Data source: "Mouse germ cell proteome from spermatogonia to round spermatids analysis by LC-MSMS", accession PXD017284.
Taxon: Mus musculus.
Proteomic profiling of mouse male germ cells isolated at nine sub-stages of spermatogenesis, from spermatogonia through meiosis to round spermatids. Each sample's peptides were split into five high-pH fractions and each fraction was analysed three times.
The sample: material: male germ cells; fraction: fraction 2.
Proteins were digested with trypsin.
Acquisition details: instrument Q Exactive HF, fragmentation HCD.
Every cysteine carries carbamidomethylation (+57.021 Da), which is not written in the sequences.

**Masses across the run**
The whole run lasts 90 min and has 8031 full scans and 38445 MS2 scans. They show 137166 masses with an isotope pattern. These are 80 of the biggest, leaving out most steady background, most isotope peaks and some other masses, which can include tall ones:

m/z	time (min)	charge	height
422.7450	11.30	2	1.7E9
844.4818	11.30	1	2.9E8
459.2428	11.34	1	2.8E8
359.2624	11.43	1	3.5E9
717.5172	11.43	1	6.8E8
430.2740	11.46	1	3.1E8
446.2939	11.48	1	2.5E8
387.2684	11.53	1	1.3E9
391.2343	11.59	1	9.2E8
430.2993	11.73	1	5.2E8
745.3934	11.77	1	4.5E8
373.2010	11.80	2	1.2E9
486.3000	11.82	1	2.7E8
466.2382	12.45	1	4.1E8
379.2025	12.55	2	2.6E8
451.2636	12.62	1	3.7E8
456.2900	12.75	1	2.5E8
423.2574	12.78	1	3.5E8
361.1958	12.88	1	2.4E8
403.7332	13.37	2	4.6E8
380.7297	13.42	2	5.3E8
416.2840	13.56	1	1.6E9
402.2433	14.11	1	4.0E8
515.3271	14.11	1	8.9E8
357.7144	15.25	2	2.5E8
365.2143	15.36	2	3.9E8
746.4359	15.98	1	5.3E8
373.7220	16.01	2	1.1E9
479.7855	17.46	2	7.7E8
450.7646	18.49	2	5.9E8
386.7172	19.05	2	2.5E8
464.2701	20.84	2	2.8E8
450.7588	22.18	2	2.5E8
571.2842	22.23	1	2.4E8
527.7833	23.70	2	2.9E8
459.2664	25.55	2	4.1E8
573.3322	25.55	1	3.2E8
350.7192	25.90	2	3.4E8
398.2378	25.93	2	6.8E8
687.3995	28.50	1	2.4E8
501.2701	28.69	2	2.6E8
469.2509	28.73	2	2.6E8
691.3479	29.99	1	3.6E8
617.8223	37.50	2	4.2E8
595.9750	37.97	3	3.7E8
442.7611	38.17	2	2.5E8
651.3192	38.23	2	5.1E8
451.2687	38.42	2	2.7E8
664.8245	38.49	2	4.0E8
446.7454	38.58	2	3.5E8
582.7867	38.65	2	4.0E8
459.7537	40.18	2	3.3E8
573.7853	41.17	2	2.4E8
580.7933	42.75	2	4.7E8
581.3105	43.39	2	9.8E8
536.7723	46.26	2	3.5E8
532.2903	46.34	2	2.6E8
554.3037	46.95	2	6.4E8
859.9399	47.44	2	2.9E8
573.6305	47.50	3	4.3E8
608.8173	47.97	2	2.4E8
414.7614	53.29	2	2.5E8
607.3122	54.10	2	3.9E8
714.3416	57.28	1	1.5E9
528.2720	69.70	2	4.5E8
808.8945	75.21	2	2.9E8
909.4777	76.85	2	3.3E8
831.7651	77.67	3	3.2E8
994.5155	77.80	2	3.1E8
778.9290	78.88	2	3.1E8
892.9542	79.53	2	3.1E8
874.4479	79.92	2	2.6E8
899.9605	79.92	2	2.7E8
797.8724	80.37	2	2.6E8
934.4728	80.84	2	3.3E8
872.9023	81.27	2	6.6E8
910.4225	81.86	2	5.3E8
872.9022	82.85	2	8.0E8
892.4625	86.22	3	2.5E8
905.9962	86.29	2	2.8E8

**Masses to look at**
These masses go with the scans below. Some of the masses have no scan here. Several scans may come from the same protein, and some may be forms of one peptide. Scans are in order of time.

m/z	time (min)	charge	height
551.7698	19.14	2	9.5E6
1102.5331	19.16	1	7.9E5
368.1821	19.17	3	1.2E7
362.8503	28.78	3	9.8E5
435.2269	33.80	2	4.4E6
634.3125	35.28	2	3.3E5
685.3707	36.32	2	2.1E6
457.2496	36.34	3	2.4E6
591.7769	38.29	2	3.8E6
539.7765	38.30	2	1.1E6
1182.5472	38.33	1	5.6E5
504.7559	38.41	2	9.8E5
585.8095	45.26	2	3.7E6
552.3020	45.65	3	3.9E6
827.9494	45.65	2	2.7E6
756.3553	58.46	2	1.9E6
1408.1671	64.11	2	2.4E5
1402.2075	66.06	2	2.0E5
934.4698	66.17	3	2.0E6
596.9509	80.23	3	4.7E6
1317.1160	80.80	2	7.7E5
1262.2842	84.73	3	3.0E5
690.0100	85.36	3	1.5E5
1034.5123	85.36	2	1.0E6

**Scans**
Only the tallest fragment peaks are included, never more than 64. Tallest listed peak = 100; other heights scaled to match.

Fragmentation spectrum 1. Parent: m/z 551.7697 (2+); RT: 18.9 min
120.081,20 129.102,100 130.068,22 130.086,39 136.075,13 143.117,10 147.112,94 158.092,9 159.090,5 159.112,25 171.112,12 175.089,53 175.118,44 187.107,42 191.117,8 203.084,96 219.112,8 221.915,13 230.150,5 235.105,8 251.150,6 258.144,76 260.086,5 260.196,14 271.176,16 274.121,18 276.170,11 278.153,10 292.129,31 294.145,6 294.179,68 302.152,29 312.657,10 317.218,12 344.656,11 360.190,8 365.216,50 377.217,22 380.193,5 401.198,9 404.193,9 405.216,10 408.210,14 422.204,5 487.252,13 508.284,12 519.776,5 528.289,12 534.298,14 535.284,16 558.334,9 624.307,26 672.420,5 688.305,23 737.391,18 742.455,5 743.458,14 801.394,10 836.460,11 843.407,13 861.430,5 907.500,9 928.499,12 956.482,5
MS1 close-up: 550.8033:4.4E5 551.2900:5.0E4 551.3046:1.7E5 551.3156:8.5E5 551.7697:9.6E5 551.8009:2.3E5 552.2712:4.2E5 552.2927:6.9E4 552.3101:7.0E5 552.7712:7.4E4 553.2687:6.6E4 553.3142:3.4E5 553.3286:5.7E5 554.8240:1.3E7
Proposed peptide: MAVLHEQM[+15.9949]K [99%]
Interpreted peaks:
- y1-H2O, 129.102
- y1-NH3, 130.086
- y1, 147.112
- a2, 175.089
- b2, 203.084
- y2-CH4SO, 230.150
- y2, 294.145
- b3, 302.152
- y5-CH4SO^2+, 312.657
- y5^2+, 344.656
- int(LHE), 380.193
- y6^2+, 401.198
- y3-H2O, 404.193
- y3, 422.204
- y4-CH4SO, 487.252
- y5-CH4SO, 624.307
- y5, 688.305
- y6-CH4SO, 737.391
- y6, 801.394
- y7-CH4SO, 836.460
- y8-CH4SO, 907.500

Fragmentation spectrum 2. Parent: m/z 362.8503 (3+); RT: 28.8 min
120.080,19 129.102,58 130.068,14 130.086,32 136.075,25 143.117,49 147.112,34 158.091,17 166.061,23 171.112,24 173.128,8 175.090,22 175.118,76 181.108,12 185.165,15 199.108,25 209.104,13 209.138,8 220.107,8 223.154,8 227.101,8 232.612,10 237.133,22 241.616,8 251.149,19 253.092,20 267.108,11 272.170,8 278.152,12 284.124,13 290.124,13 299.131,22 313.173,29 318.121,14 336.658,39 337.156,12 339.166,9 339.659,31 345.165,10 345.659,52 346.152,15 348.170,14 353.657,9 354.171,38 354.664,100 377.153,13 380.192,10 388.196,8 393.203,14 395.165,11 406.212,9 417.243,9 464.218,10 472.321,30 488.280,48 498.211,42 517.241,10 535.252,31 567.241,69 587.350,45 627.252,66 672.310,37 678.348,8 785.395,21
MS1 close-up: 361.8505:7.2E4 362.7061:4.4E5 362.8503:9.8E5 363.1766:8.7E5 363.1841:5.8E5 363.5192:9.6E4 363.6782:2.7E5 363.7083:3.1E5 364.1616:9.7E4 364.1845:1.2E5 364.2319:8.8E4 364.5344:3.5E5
Relative to scan 1, this peptide measures about 16.00 Da lighter. Shared peaks include that scan's y1. Shifted by that mass, divided by the ion's charge: that scan's y2 to 278.152, y3 to 406.212, y5 to 672.310, y5^2+ to 336.658, y6 to 785.395.
Proposed peptide: MAVLHEQMK [99%]
Interpreted peaks:
- y1-H2O, 129.102
- y1-NH3, 130.086
- y1, 147.112
- a2, 175.090
- y2, 278.152
- y5^2+, 336.658
- y6^2+, 393.203
- y3, 406.212
- y4-H2O, 517.241
- y4, 535.252
- y5, 672.310
- y6, 785.395

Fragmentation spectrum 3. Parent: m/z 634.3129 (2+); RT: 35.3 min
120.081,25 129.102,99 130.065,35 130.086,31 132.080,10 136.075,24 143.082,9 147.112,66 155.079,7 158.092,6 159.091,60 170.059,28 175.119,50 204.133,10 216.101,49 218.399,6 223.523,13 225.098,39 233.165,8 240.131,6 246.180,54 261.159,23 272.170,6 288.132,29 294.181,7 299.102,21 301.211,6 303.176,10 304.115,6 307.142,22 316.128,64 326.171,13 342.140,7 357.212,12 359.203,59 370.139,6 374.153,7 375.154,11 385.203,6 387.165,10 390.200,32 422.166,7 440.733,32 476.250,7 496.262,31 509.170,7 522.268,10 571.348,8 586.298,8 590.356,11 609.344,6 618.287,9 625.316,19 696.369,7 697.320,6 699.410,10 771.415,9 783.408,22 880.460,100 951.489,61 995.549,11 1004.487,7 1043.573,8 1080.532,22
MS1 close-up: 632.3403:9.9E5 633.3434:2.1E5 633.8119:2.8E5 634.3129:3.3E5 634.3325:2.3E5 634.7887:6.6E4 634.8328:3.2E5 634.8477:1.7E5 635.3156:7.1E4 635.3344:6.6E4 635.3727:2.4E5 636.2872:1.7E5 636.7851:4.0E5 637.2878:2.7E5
Proposed peptide: WEAPSSLHPSR at M+1 [99%]
Interpreted peaks:
- y1-NH3, 158.092
- imm. W, 159.091
- y1, 175.119
- a2, 288.132
- b2, 316.128
- y3, 359.203
- b3, 387.165
- y8^2+, 440.733
- y9^2+, 476.250
- y4, 496.262
- int(PSSLH), 522.268
- y5, 609.344
- y6, 696.369
- y7, 783.408
- y8, 880.460
- y9, 951.489
- y10, 1080.532

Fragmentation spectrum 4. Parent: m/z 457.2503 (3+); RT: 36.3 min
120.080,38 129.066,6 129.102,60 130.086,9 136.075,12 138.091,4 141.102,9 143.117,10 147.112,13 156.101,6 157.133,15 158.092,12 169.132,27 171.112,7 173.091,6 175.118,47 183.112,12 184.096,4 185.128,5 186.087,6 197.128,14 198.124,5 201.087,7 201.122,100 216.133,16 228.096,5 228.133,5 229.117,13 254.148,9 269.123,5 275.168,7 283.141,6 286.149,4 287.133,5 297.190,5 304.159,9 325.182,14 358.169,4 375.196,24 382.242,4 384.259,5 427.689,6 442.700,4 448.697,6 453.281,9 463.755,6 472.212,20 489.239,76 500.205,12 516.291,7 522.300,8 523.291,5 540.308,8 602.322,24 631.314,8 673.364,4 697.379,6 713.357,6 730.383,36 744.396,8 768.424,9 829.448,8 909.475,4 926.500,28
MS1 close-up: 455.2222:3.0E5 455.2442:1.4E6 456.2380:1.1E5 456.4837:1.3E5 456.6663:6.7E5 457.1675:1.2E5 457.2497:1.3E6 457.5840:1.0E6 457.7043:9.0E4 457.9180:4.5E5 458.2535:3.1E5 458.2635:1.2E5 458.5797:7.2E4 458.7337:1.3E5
Proposed peptide: DLSKPVGALNAER [99%]
Interpreted peaks:
- int(GA), 129.066
- int(AL-CO), 157.133
- y1-NH3, 158.092
- int(PV-CO), 169.132
- int(AE-CO), 173.091
- y1, 175.118
- int(AL), 185.128
- int(NA), 186.087
- int(PV), 197.128
- int(SK-H2O), 198.124
- int(AE), 201.087
- a2, 201.122
- int(SK), 216.133
- int(LN), 228.133
- b2, 229.117
- int(PVG), 254.148
- y2-H2O, 286.149
- y2-NH3, 287.133
- y2, 304.159
- y3-NH3, 358.169
- y3, 375.196
- int(KPVG), 382.242
- y9^2+, 463.755
- y4-NH3, 472.212
- y4, 489.239
- y5, 602.322
- y6, 673.364
- b7, 697.379
- y7-NH3, 713.357
- y7, 730.383
- b8, 768.424
- y8, 829.448
- y9-NH3, 909.475
- y9, 926.500

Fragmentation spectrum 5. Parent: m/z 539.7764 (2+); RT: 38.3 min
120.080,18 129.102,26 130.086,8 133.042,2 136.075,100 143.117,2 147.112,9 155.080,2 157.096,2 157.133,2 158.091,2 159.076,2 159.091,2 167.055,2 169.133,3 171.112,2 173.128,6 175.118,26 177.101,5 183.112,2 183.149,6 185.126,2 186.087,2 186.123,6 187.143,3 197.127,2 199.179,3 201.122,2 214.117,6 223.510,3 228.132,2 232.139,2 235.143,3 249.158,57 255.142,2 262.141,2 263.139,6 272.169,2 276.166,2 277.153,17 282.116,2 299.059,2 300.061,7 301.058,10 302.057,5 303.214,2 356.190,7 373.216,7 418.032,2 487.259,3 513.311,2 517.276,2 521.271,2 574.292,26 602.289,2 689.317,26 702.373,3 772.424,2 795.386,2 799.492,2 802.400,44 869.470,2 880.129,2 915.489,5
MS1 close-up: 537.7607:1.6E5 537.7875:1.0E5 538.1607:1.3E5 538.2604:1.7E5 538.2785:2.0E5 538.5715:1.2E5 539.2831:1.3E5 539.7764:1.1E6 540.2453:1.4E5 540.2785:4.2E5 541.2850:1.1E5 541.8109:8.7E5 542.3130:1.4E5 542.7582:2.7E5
Proposed peptide: YLLDSNPTR [99%]
Interpreted peaks:
- imm. Y, 136.075
- y1-NH3, 158.091
- y1, 175.118
- a2, 249.158
- y2, 276.166
- b2, 277.153
- y3-NH3, 356.190
- y3, 373.216
- y4, 487.259
- y5, 574.292
- y6, 689.317
- y7, 802.400
- y8, 915.489

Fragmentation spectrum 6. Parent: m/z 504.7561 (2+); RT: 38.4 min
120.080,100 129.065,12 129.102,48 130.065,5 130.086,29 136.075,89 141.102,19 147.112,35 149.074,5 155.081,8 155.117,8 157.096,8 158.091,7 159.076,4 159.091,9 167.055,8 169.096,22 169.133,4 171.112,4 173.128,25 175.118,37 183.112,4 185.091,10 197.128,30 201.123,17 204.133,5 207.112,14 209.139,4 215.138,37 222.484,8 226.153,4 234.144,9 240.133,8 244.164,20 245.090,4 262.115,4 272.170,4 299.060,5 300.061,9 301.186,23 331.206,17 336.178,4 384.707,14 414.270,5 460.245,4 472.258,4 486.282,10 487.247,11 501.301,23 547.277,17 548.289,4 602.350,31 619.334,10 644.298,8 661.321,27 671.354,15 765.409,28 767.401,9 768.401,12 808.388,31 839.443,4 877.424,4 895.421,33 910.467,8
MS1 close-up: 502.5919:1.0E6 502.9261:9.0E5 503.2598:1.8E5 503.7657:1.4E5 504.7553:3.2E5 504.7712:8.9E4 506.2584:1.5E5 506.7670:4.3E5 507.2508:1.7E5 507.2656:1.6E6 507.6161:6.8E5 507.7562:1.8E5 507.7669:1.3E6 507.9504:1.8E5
Proposed peptide: LSFNSEGVR [99%]
Interpreted peaks:
- imm. F, 120.080
- y1-NH3, 158.091
- a2, 173.128
- y1, 175.118
- b2-H2O, 183.112
- b2, 201.123
- y3, 331.206
- y4, 460.245
- y5, 547.277
- y6-NH3, 644.298
- y6, 661.321
- y7, 808.388
- y8-H2O, 877.424
- y8, 895.421

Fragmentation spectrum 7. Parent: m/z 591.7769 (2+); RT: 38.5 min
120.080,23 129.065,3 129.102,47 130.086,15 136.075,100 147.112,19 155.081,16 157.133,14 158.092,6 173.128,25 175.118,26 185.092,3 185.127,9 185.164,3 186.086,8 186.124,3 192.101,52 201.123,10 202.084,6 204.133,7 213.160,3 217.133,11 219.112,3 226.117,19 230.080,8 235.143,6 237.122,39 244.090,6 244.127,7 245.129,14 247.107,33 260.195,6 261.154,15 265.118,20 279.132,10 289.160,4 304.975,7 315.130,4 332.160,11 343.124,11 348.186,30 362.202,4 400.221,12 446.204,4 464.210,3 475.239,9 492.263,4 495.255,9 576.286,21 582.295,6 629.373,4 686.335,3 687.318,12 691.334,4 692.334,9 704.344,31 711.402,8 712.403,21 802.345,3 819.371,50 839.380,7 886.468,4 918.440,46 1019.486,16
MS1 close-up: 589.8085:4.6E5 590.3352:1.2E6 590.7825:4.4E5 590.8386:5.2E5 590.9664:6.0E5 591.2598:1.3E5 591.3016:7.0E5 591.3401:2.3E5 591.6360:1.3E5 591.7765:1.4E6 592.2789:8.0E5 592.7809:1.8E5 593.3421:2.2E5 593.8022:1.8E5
Proposed peptide: YTVDQTWNR [99%]
Interpreted peaks:
- imm. Y, 136.075
- y1-NH3, 158.092
- int(TV-CO), 173.128
- y1, 175.118
- int(TV), 201.123
- a2, 237.122
- int(DQ), 244.090
- b2-H2O, 247.107
- b2, 265.118
- y2, 289.160
- y3, 475.239
- y4, 576.286
- y5-H2O, 686.335
- y5-NH3, 687.318
- y5, 704.344
- y6-NH3, 802.345
- y6, 819.371
- y7, 918.440
- y8, 1019.486

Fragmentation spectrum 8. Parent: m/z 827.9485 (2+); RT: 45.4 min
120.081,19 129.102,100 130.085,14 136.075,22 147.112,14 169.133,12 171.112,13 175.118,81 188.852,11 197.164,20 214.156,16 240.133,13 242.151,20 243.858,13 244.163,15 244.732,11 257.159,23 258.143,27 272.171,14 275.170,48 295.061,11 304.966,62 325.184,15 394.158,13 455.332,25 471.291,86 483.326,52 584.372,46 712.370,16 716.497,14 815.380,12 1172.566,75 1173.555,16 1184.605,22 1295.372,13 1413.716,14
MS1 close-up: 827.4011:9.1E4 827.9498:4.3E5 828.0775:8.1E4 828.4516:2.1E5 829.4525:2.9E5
Proposed peptide: KLGALPDSSSDLPVQK [90%]
Interpreted peaks:
- y1-H2O, 129.102
- y1-NH3, 130.085
- y1, 147.112
- int(LGA), 242.151
- y2-H2O, 257.159
- y2-NH3, 258.143
- y2, 275.170
- int(PVQ), 325.184
- a5, 455.332
- y4, 471.291
- b5, 483.326
- y5, 584.372
- y11, 1172.566
- b12, 1184.605
- y14, 1413.716

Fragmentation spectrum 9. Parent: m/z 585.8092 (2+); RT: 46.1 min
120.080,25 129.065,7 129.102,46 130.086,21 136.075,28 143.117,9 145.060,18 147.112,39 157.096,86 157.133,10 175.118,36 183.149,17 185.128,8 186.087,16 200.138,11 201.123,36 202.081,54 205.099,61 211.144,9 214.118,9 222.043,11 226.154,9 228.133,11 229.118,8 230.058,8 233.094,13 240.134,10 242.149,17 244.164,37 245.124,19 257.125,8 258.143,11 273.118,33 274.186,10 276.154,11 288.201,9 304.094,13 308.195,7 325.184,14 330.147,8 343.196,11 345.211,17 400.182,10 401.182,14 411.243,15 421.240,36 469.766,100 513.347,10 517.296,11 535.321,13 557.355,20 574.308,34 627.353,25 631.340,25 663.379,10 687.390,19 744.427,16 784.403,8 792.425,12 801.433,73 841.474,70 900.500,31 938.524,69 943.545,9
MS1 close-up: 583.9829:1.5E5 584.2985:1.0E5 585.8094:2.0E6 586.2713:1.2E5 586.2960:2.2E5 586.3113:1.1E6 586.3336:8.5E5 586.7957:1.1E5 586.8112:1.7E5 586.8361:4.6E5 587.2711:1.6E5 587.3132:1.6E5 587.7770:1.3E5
Proposed peptide: TMPPINLQEK [99%]
Interpreted peaks:
- y1-H2O, 129.102
- y1-NH3, 130.086
- y1, 147.112
- a2, 205.099
- b2, 233.094
- y2-H2O, 258.143
- y2, 276.154
- int(PPI), 308.195
- int(PIN), 325.184
- b3, 330.147
- y7^2+, 421.240
- y8^2+, 469.766
- y4, 517.296
- int(PPINL), 535.321
- y5, 631.340
- int(PPINLQ), 663.379
- y6, 744.427
- y7, 841.474
- y8, 938.524

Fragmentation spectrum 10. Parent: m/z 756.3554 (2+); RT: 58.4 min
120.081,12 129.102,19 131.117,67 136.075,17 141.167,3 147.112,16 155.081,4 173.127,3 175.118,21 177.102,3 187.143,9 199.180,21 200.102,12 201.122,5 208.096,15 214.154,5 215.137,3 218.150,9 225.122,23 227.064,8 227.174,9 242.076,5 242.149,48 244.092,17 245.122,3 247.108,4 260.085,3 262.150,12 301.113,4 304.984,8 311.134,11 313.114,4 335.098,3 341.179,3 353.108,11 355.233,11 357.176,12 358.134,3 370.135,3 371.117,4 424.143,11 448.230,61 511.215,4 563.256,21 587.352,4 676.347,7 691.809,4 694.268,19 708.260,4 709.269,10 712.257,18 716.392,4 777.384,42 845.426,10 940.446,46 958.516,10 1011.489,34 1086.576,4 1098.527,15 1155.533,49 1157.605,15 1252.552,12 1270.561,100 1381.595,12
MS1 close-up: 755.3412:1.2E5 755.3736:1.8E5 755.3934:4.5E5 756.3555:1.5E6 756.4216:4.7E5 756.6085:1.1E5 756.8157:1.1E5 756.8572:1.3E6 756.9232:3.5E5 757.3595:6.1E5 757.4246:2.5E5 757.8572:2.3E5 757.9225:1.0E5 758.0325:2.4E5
Proposed peptide: LQDGSAYTIDWSR [99%]
Interpreted peaks:
- imm. Y, 136.075
- y1, 175.118
- int(TI-CO), 187.143
- a2, 214.154
- int(TI), 215.137
- b2-NH3, 225.122
- int(DGS-H2O), 242.076
- b2, 242.149
- int(QD), 244.092
- y2-NH3, 245.122
- int(DGS), 260.085
- y2, 262.150
- int(QDG), 301.113
- b3, 357.176
- y3, 448.230
- y4, 563.256
- y5, 676.347
- y6, 777.384
- y7, 940.446
- y8, 1011.489
- y9, 1098.527
- y10, 1155.533
- y11-H2O, 1252.552
- y11, 1270.561
- y12-NH3, 1381.595
Probably co-isolated: LLQAQLEEQLQAK/2 at m/z 756.42, with y1 147.112, y2 218.150, b2 227.174, b3 355.233, y5 587.352, y6 716.392, y8 958.516, y9 1086.576

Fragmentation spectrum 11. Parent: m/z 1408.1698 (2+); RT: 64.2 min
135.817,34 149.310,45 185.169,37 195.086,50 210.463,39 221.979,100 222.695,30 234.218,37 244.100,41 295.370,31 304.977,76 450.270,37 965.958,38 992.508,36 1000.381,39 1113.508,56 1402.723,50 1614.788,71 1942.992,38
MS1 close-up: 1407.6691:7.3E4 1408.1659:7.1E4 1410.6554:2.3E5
Proposed peptide: GHSTCLSEGALSPDGTVLATASHDGFVK at M+1 [60%]
Interpreted peaks:
- b2, 195.086
- y4, 450.270
- b11, 1113.508
- y14, 1402.723
- y16, 1614.788
- y20, 1942.992

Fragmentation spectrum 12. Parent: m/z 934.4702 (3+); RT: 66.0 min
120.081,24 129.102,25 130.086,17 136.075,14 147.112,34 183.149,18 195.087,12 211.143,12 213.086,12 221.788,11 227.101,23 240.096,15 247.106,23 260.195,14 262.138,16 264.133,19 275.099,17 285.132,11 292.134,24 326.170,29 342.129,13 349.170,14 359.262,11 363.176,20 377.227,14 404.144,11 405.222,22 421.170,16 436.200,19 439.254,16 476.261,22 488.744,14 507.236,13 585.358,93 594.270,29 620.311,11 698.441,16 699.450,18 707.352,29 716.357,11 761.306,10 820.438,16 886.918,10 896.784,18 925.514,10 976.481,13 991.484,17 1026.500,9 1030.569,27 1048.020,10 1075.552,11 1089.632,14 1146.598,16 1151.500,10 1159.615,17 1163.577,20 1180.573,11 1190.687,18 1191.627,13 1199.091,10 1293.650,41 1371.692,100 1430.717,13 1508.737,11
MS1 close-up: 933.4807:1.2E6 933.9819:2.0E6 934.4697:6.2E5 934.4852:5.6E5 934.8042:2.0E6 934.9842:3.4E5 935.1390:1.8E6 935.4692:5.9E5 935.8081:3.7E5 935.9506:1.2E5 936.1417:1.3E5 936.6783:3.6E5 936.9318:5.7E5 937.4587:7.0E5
Proposed peptide: LPGHAGSINEVAFHPDEPIILSASSDK [99%]
Interpreted peaks:
- imm. F, 120.081
- y1-H2O, 129.102
- y1-NH3, 130.086
- y1, 147.112
- a2, 183.149
- int(GH), 195.087
- b2, 211.143
- int(PD), 213.086
- int(EP), 227.101
- y2, 262.138
- int(FH), 285.132
- int(PDE), 342.129
- y3, 349.170
- int(PGHA), 363.176
- a4, 377.227
- b4, 405.222
- y4, 436.200
- b5, 476.261
- b10^2+, 488.744
- y5, 507.236
- y6, 594.270
- b7, 620.311
- y7, 707.352
- y8, 820.438
- b10, 976.481
- b19^2+, 991.484
- y19-NH3^2+, 1026.500
- y10, 1030.569
- b20^2+, 1048.020
- b11, 1075.552
- y11, 1159.615
- y22^2+, 1163.577
- y23^2+, 1199.091
- b13, 1293.650
- y13, 1371.692
- b14, 1430.717
- y14, 1508.737

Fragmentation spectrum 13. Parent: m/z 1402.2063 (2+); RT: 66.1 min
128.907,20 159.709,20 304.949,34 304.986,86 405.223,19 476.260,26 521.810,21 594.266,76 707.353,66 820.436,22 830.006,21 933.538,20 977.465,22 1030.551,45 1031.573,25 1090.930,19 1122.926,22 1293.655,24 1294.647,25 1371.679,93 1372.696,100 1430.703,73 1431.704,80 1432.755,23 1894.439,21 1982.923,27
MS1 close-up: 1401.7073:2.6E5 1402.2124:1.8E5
Proposed peptide: LPGHAGSINEVAFHPDEPIILSASSDK at M+2 [90%]
Interpreted peaks:
- b4, 405.223
- b5, 476.260
- y6, 594.266
- y7, 707.353
- y8, 820.436
- y9, 933.538
- y10, 1030.551
- b13, 1293.655
- b13 13C, 1294.647
- y13, 1371.679
- b14, 1430.703
- b14 13C, 1431.704

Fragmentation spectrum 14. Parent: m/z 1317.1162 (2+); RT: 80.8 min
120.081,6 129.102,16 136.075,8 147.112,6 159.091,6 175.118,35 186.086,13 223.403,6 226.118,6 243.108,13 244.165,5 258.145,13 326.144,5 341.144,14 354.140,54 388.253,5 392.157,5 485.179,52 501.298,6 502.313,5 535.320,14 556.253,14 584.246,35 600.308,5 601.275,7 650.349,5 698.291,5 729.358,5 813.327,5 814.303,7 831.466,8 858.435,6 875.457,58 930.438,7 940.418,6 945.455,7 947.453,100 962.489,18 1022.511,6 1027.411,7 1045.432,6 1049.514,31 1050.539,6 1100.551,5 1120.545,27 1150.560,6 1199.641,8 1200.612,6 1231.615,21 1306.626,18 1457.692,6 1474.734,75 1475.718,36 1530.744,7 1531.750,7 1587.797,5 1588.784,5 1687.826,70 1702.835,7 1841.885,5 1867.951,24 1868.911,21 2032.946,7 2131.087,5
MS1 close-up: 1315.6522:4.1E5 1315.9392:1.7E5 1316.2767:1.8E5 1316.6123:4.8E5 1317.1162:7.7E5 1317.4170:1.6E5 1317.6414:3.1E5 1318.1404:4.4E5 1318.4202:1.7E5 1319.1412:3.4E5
Proposed peptide: QGGQMVDDVDLPAWASSPQDFLQK at M+1 [99%]
Interpreted peaks:
- imm. F, 120.081
- y1-H2O, 129.102
- y1, 147.112
- imm. W, 159.091
- b2, 186.086
- int(PQ), 226.118
- b3, 243.108
- y2-NH3, 258.145
- int(PQD), 341.144
- b4-NH3, 354.140
- y3, 388.253
- b5-NH3, 485.179
- y4, 535.320
- b6-NH3, 584.246
- b6, 601.275
- y5, 650.349
- b7-H2O, 698.291
- y13-NH3^2+, 729.358
- b8-H2O, 813.327
- b8-NH3, 814.303
- y7-NH3, 858.435
- y7, 875.457
- y8-NH3, 945.455
- y8, 962.489
- b10-H2O, 1027.411
- b10, 1045.432
- y9, 1049.514
- y10, 1120.545
- y11, 1306.626
- y13-NH3, 1457.692
- y13, 1474.734
- y14, 1587.797
- y15, 1702.835

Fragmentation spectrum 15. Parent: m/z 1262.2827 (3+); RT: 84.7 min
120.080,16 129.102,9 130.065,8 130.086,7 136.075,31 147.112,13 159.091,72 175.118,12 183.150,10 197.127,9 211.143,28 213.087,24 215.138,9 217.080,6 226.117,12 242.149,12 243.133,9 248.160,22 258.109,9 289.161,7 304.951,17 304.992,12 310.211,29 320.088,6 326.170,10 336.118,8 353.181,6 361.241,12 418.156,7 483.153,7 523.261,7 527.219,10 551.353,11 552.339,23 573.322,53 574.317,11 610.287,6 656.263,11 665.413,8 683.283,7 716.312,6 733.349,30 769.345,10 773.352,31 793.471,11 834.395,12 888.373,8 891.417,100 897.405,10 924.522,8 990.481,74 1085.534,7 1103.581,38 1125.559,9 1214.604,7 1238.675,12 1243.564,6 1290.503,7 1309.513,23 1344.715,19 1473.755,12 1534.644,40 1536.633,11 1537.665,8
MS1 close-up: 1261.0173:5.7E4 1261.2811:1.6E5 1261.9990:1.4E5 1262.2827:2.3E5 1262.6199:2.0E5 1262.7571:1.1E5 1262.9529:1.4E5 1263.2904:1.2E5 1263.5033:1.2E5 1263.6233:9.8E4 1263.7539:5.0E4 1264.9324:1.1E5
Proposed peptide: LEPLVLQMSNLESSGADPDWQELQIVGTCPDITK at M+1 [98%]
Interpreted peaks:
- y1-H2O, 129.102
- y1-NH3, 130.086
- y1, 147.112
- imm. W, 159.091
- int(PL-CO), 183.150
- int(PL), 211.143
- int(DP), 213.087
- a2, 215.138
- int(ES), 217.080
- int(LQ), 242.149
- b2, 243.133
- y2, 248.160
- int(QE), 258.109
- int(PLV), 310.211
- int(PDI), 326.170
- y3, 361.241
- int(PDWQ), 527.219
- int(PLVLQ), 551.353
- b5, 552.339
- y5, 573.322
- int(PDWQE), 656.263
- b6, 665.413
- y6, 733.349
- int(PDWQEL), 769.345
- b7, 793.471
- y7, 834.395
- y8, 891.417
- b8, 924.522
- y9, 990.481
- y10, 1103.581
- y11-NH3, 1214.604
- b11, 1238.675
- y12, 1344.715
- y13, 1473.755

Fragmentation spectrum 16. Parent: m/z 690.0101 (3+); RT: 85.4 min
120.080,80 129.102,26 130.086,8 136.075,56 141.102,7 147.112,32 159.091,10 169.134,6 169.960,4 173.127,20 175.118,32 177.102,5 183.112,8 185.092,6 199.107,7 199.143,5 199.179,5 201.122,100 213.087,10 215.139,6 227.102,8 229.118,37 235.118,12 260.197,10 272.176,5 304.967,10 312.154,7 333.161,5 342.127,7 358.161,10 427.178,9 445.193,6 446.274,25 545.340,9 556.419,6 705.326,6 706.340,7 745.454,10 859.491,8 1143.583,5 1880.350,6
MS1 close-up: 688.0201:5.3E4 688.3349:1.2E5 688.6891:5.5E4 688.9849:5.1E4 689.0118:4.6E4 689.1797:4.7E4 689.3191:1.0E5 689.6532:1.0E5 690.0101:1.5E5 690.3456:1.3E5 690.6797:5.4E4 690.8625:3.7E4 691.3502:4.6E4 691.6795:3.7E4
Proposed peptide: DLESIDPEFYNSIVWIK [99%]
Interpreted peaks:
- imm. F, 120.080
- y1-H2O, 129.102
- y1-NH3, 130.086
- imm. Y, 136.075
- y1, 147.112
- imm. W, 159.091
- int(DP-CO), 185.092
- int(PE-CO), 199.107
- a2, 201.122
- int(DP), 213.087
- int(PE), 227.102
- b2, 229.118
- y2, 260.197
- int(DPE), 342.127
- b3, 358.161
- b4-H2O, 427.178
- b4, 445.193
- y3, 446.274
- y4, 545.340
- y6, 745.454
- y7, 859.491

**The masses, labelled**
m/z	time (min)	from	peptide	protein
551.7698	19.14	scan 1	MAVLHEQM[+15.9949]K	Nasp
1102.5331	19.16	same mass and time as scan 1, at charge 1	MAVLHEQM[+15.9949]K	Nasp
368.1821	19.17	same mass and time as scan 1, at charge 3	MAVLHEQM[+15.9949]K	Nasp
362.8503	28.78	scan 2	MAVLHEQMK	Nasp
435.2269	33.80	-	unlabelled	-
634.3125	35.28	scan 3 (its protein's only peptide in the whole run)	WEAPSSLHPSR at M+1	Leng8 (rests on one peptide)
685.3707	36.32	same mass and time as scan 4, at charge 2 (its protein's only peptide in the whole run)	DLSKPVGALNAER	Nsmaf (rests on one peptide)
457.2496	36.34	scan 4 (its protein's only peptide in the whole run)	DLSKPVGALNAER	Nsmaf (rests on one peptide)
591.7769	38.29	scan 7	YTVDQTWNR	Tdrd1
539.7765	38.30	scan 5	YLLDSNPTR	Zfhx3 (or a close relative)
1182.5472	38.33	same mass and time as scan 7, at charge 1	YTVDQTWNR	Tdrd1
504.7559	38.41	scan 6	LSFNSEGVR	Zfhx3
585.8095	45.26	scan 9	TMPPINLQEK	Edc4
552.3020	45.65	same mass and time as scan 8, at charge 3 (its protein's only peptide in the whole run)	KLGALPDSSSDLPVQK	Rrp1b (rests on one peptide)
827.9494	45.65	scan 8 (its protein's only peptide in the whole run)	KLGALPDSSSDLPVQK	Rrp1b (rests on one peptide)
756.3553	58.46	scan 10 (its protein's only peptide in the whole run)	LQDGSAYTIDWSR	Leng8 (rests on one peptide)
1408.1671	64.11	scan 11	GHSTCLSEGALSPDGTVLATASHDGFVK at M+1 (uncertain)	Edc4, if the peptide is right
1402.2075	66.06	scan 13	LPGHAGSINEVAFHPDEPIILSASSDK at M+2	Snrnp40
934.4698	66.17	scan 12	LPGHAGSINEVAFHPDEPIILSASSDK	Snrnp40
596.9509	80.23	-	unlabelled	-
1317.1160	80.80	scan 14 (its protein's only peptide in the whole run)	QGGQMVDDVDLPAWASSPQDFLQK at M+1	Nsmaf (rests on one peptide)
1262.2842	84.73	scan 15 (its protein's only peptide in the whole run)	LEPLVLQMSNLESSGADPDWQELQIVGTCPDITK at M+1	Leng8 (rests on one peptide)
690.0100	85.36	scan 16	DLESIDPEFYNSIVWIK	Wwp2
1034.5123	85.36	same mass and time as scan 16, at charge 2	DLESIDPEFYNSIVWIK	Wwp2

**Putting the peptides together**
- Scans 3, 10 and 15: 3 peptides of Leukocyte receptor cluster member 8 homolog (Leng8, Q8CBY3). These scans cover residues 326-338, 358-368 and 527-560 of its 785 residues.
- Scans 4 and 14: 2 peptides of Protein FAN (Nsmaf, O35242). These scans cover residues 358-370 and 469-492 of its 920 residues.
- Scans 5 and 6: 2 peptides of Zinc finger homeobox protein 3 (Zfhx3, Q61329). These scans cover residues 572-580 and 2669-2677 of its 3726 residues. 1 of the peptides could also come from a close relative.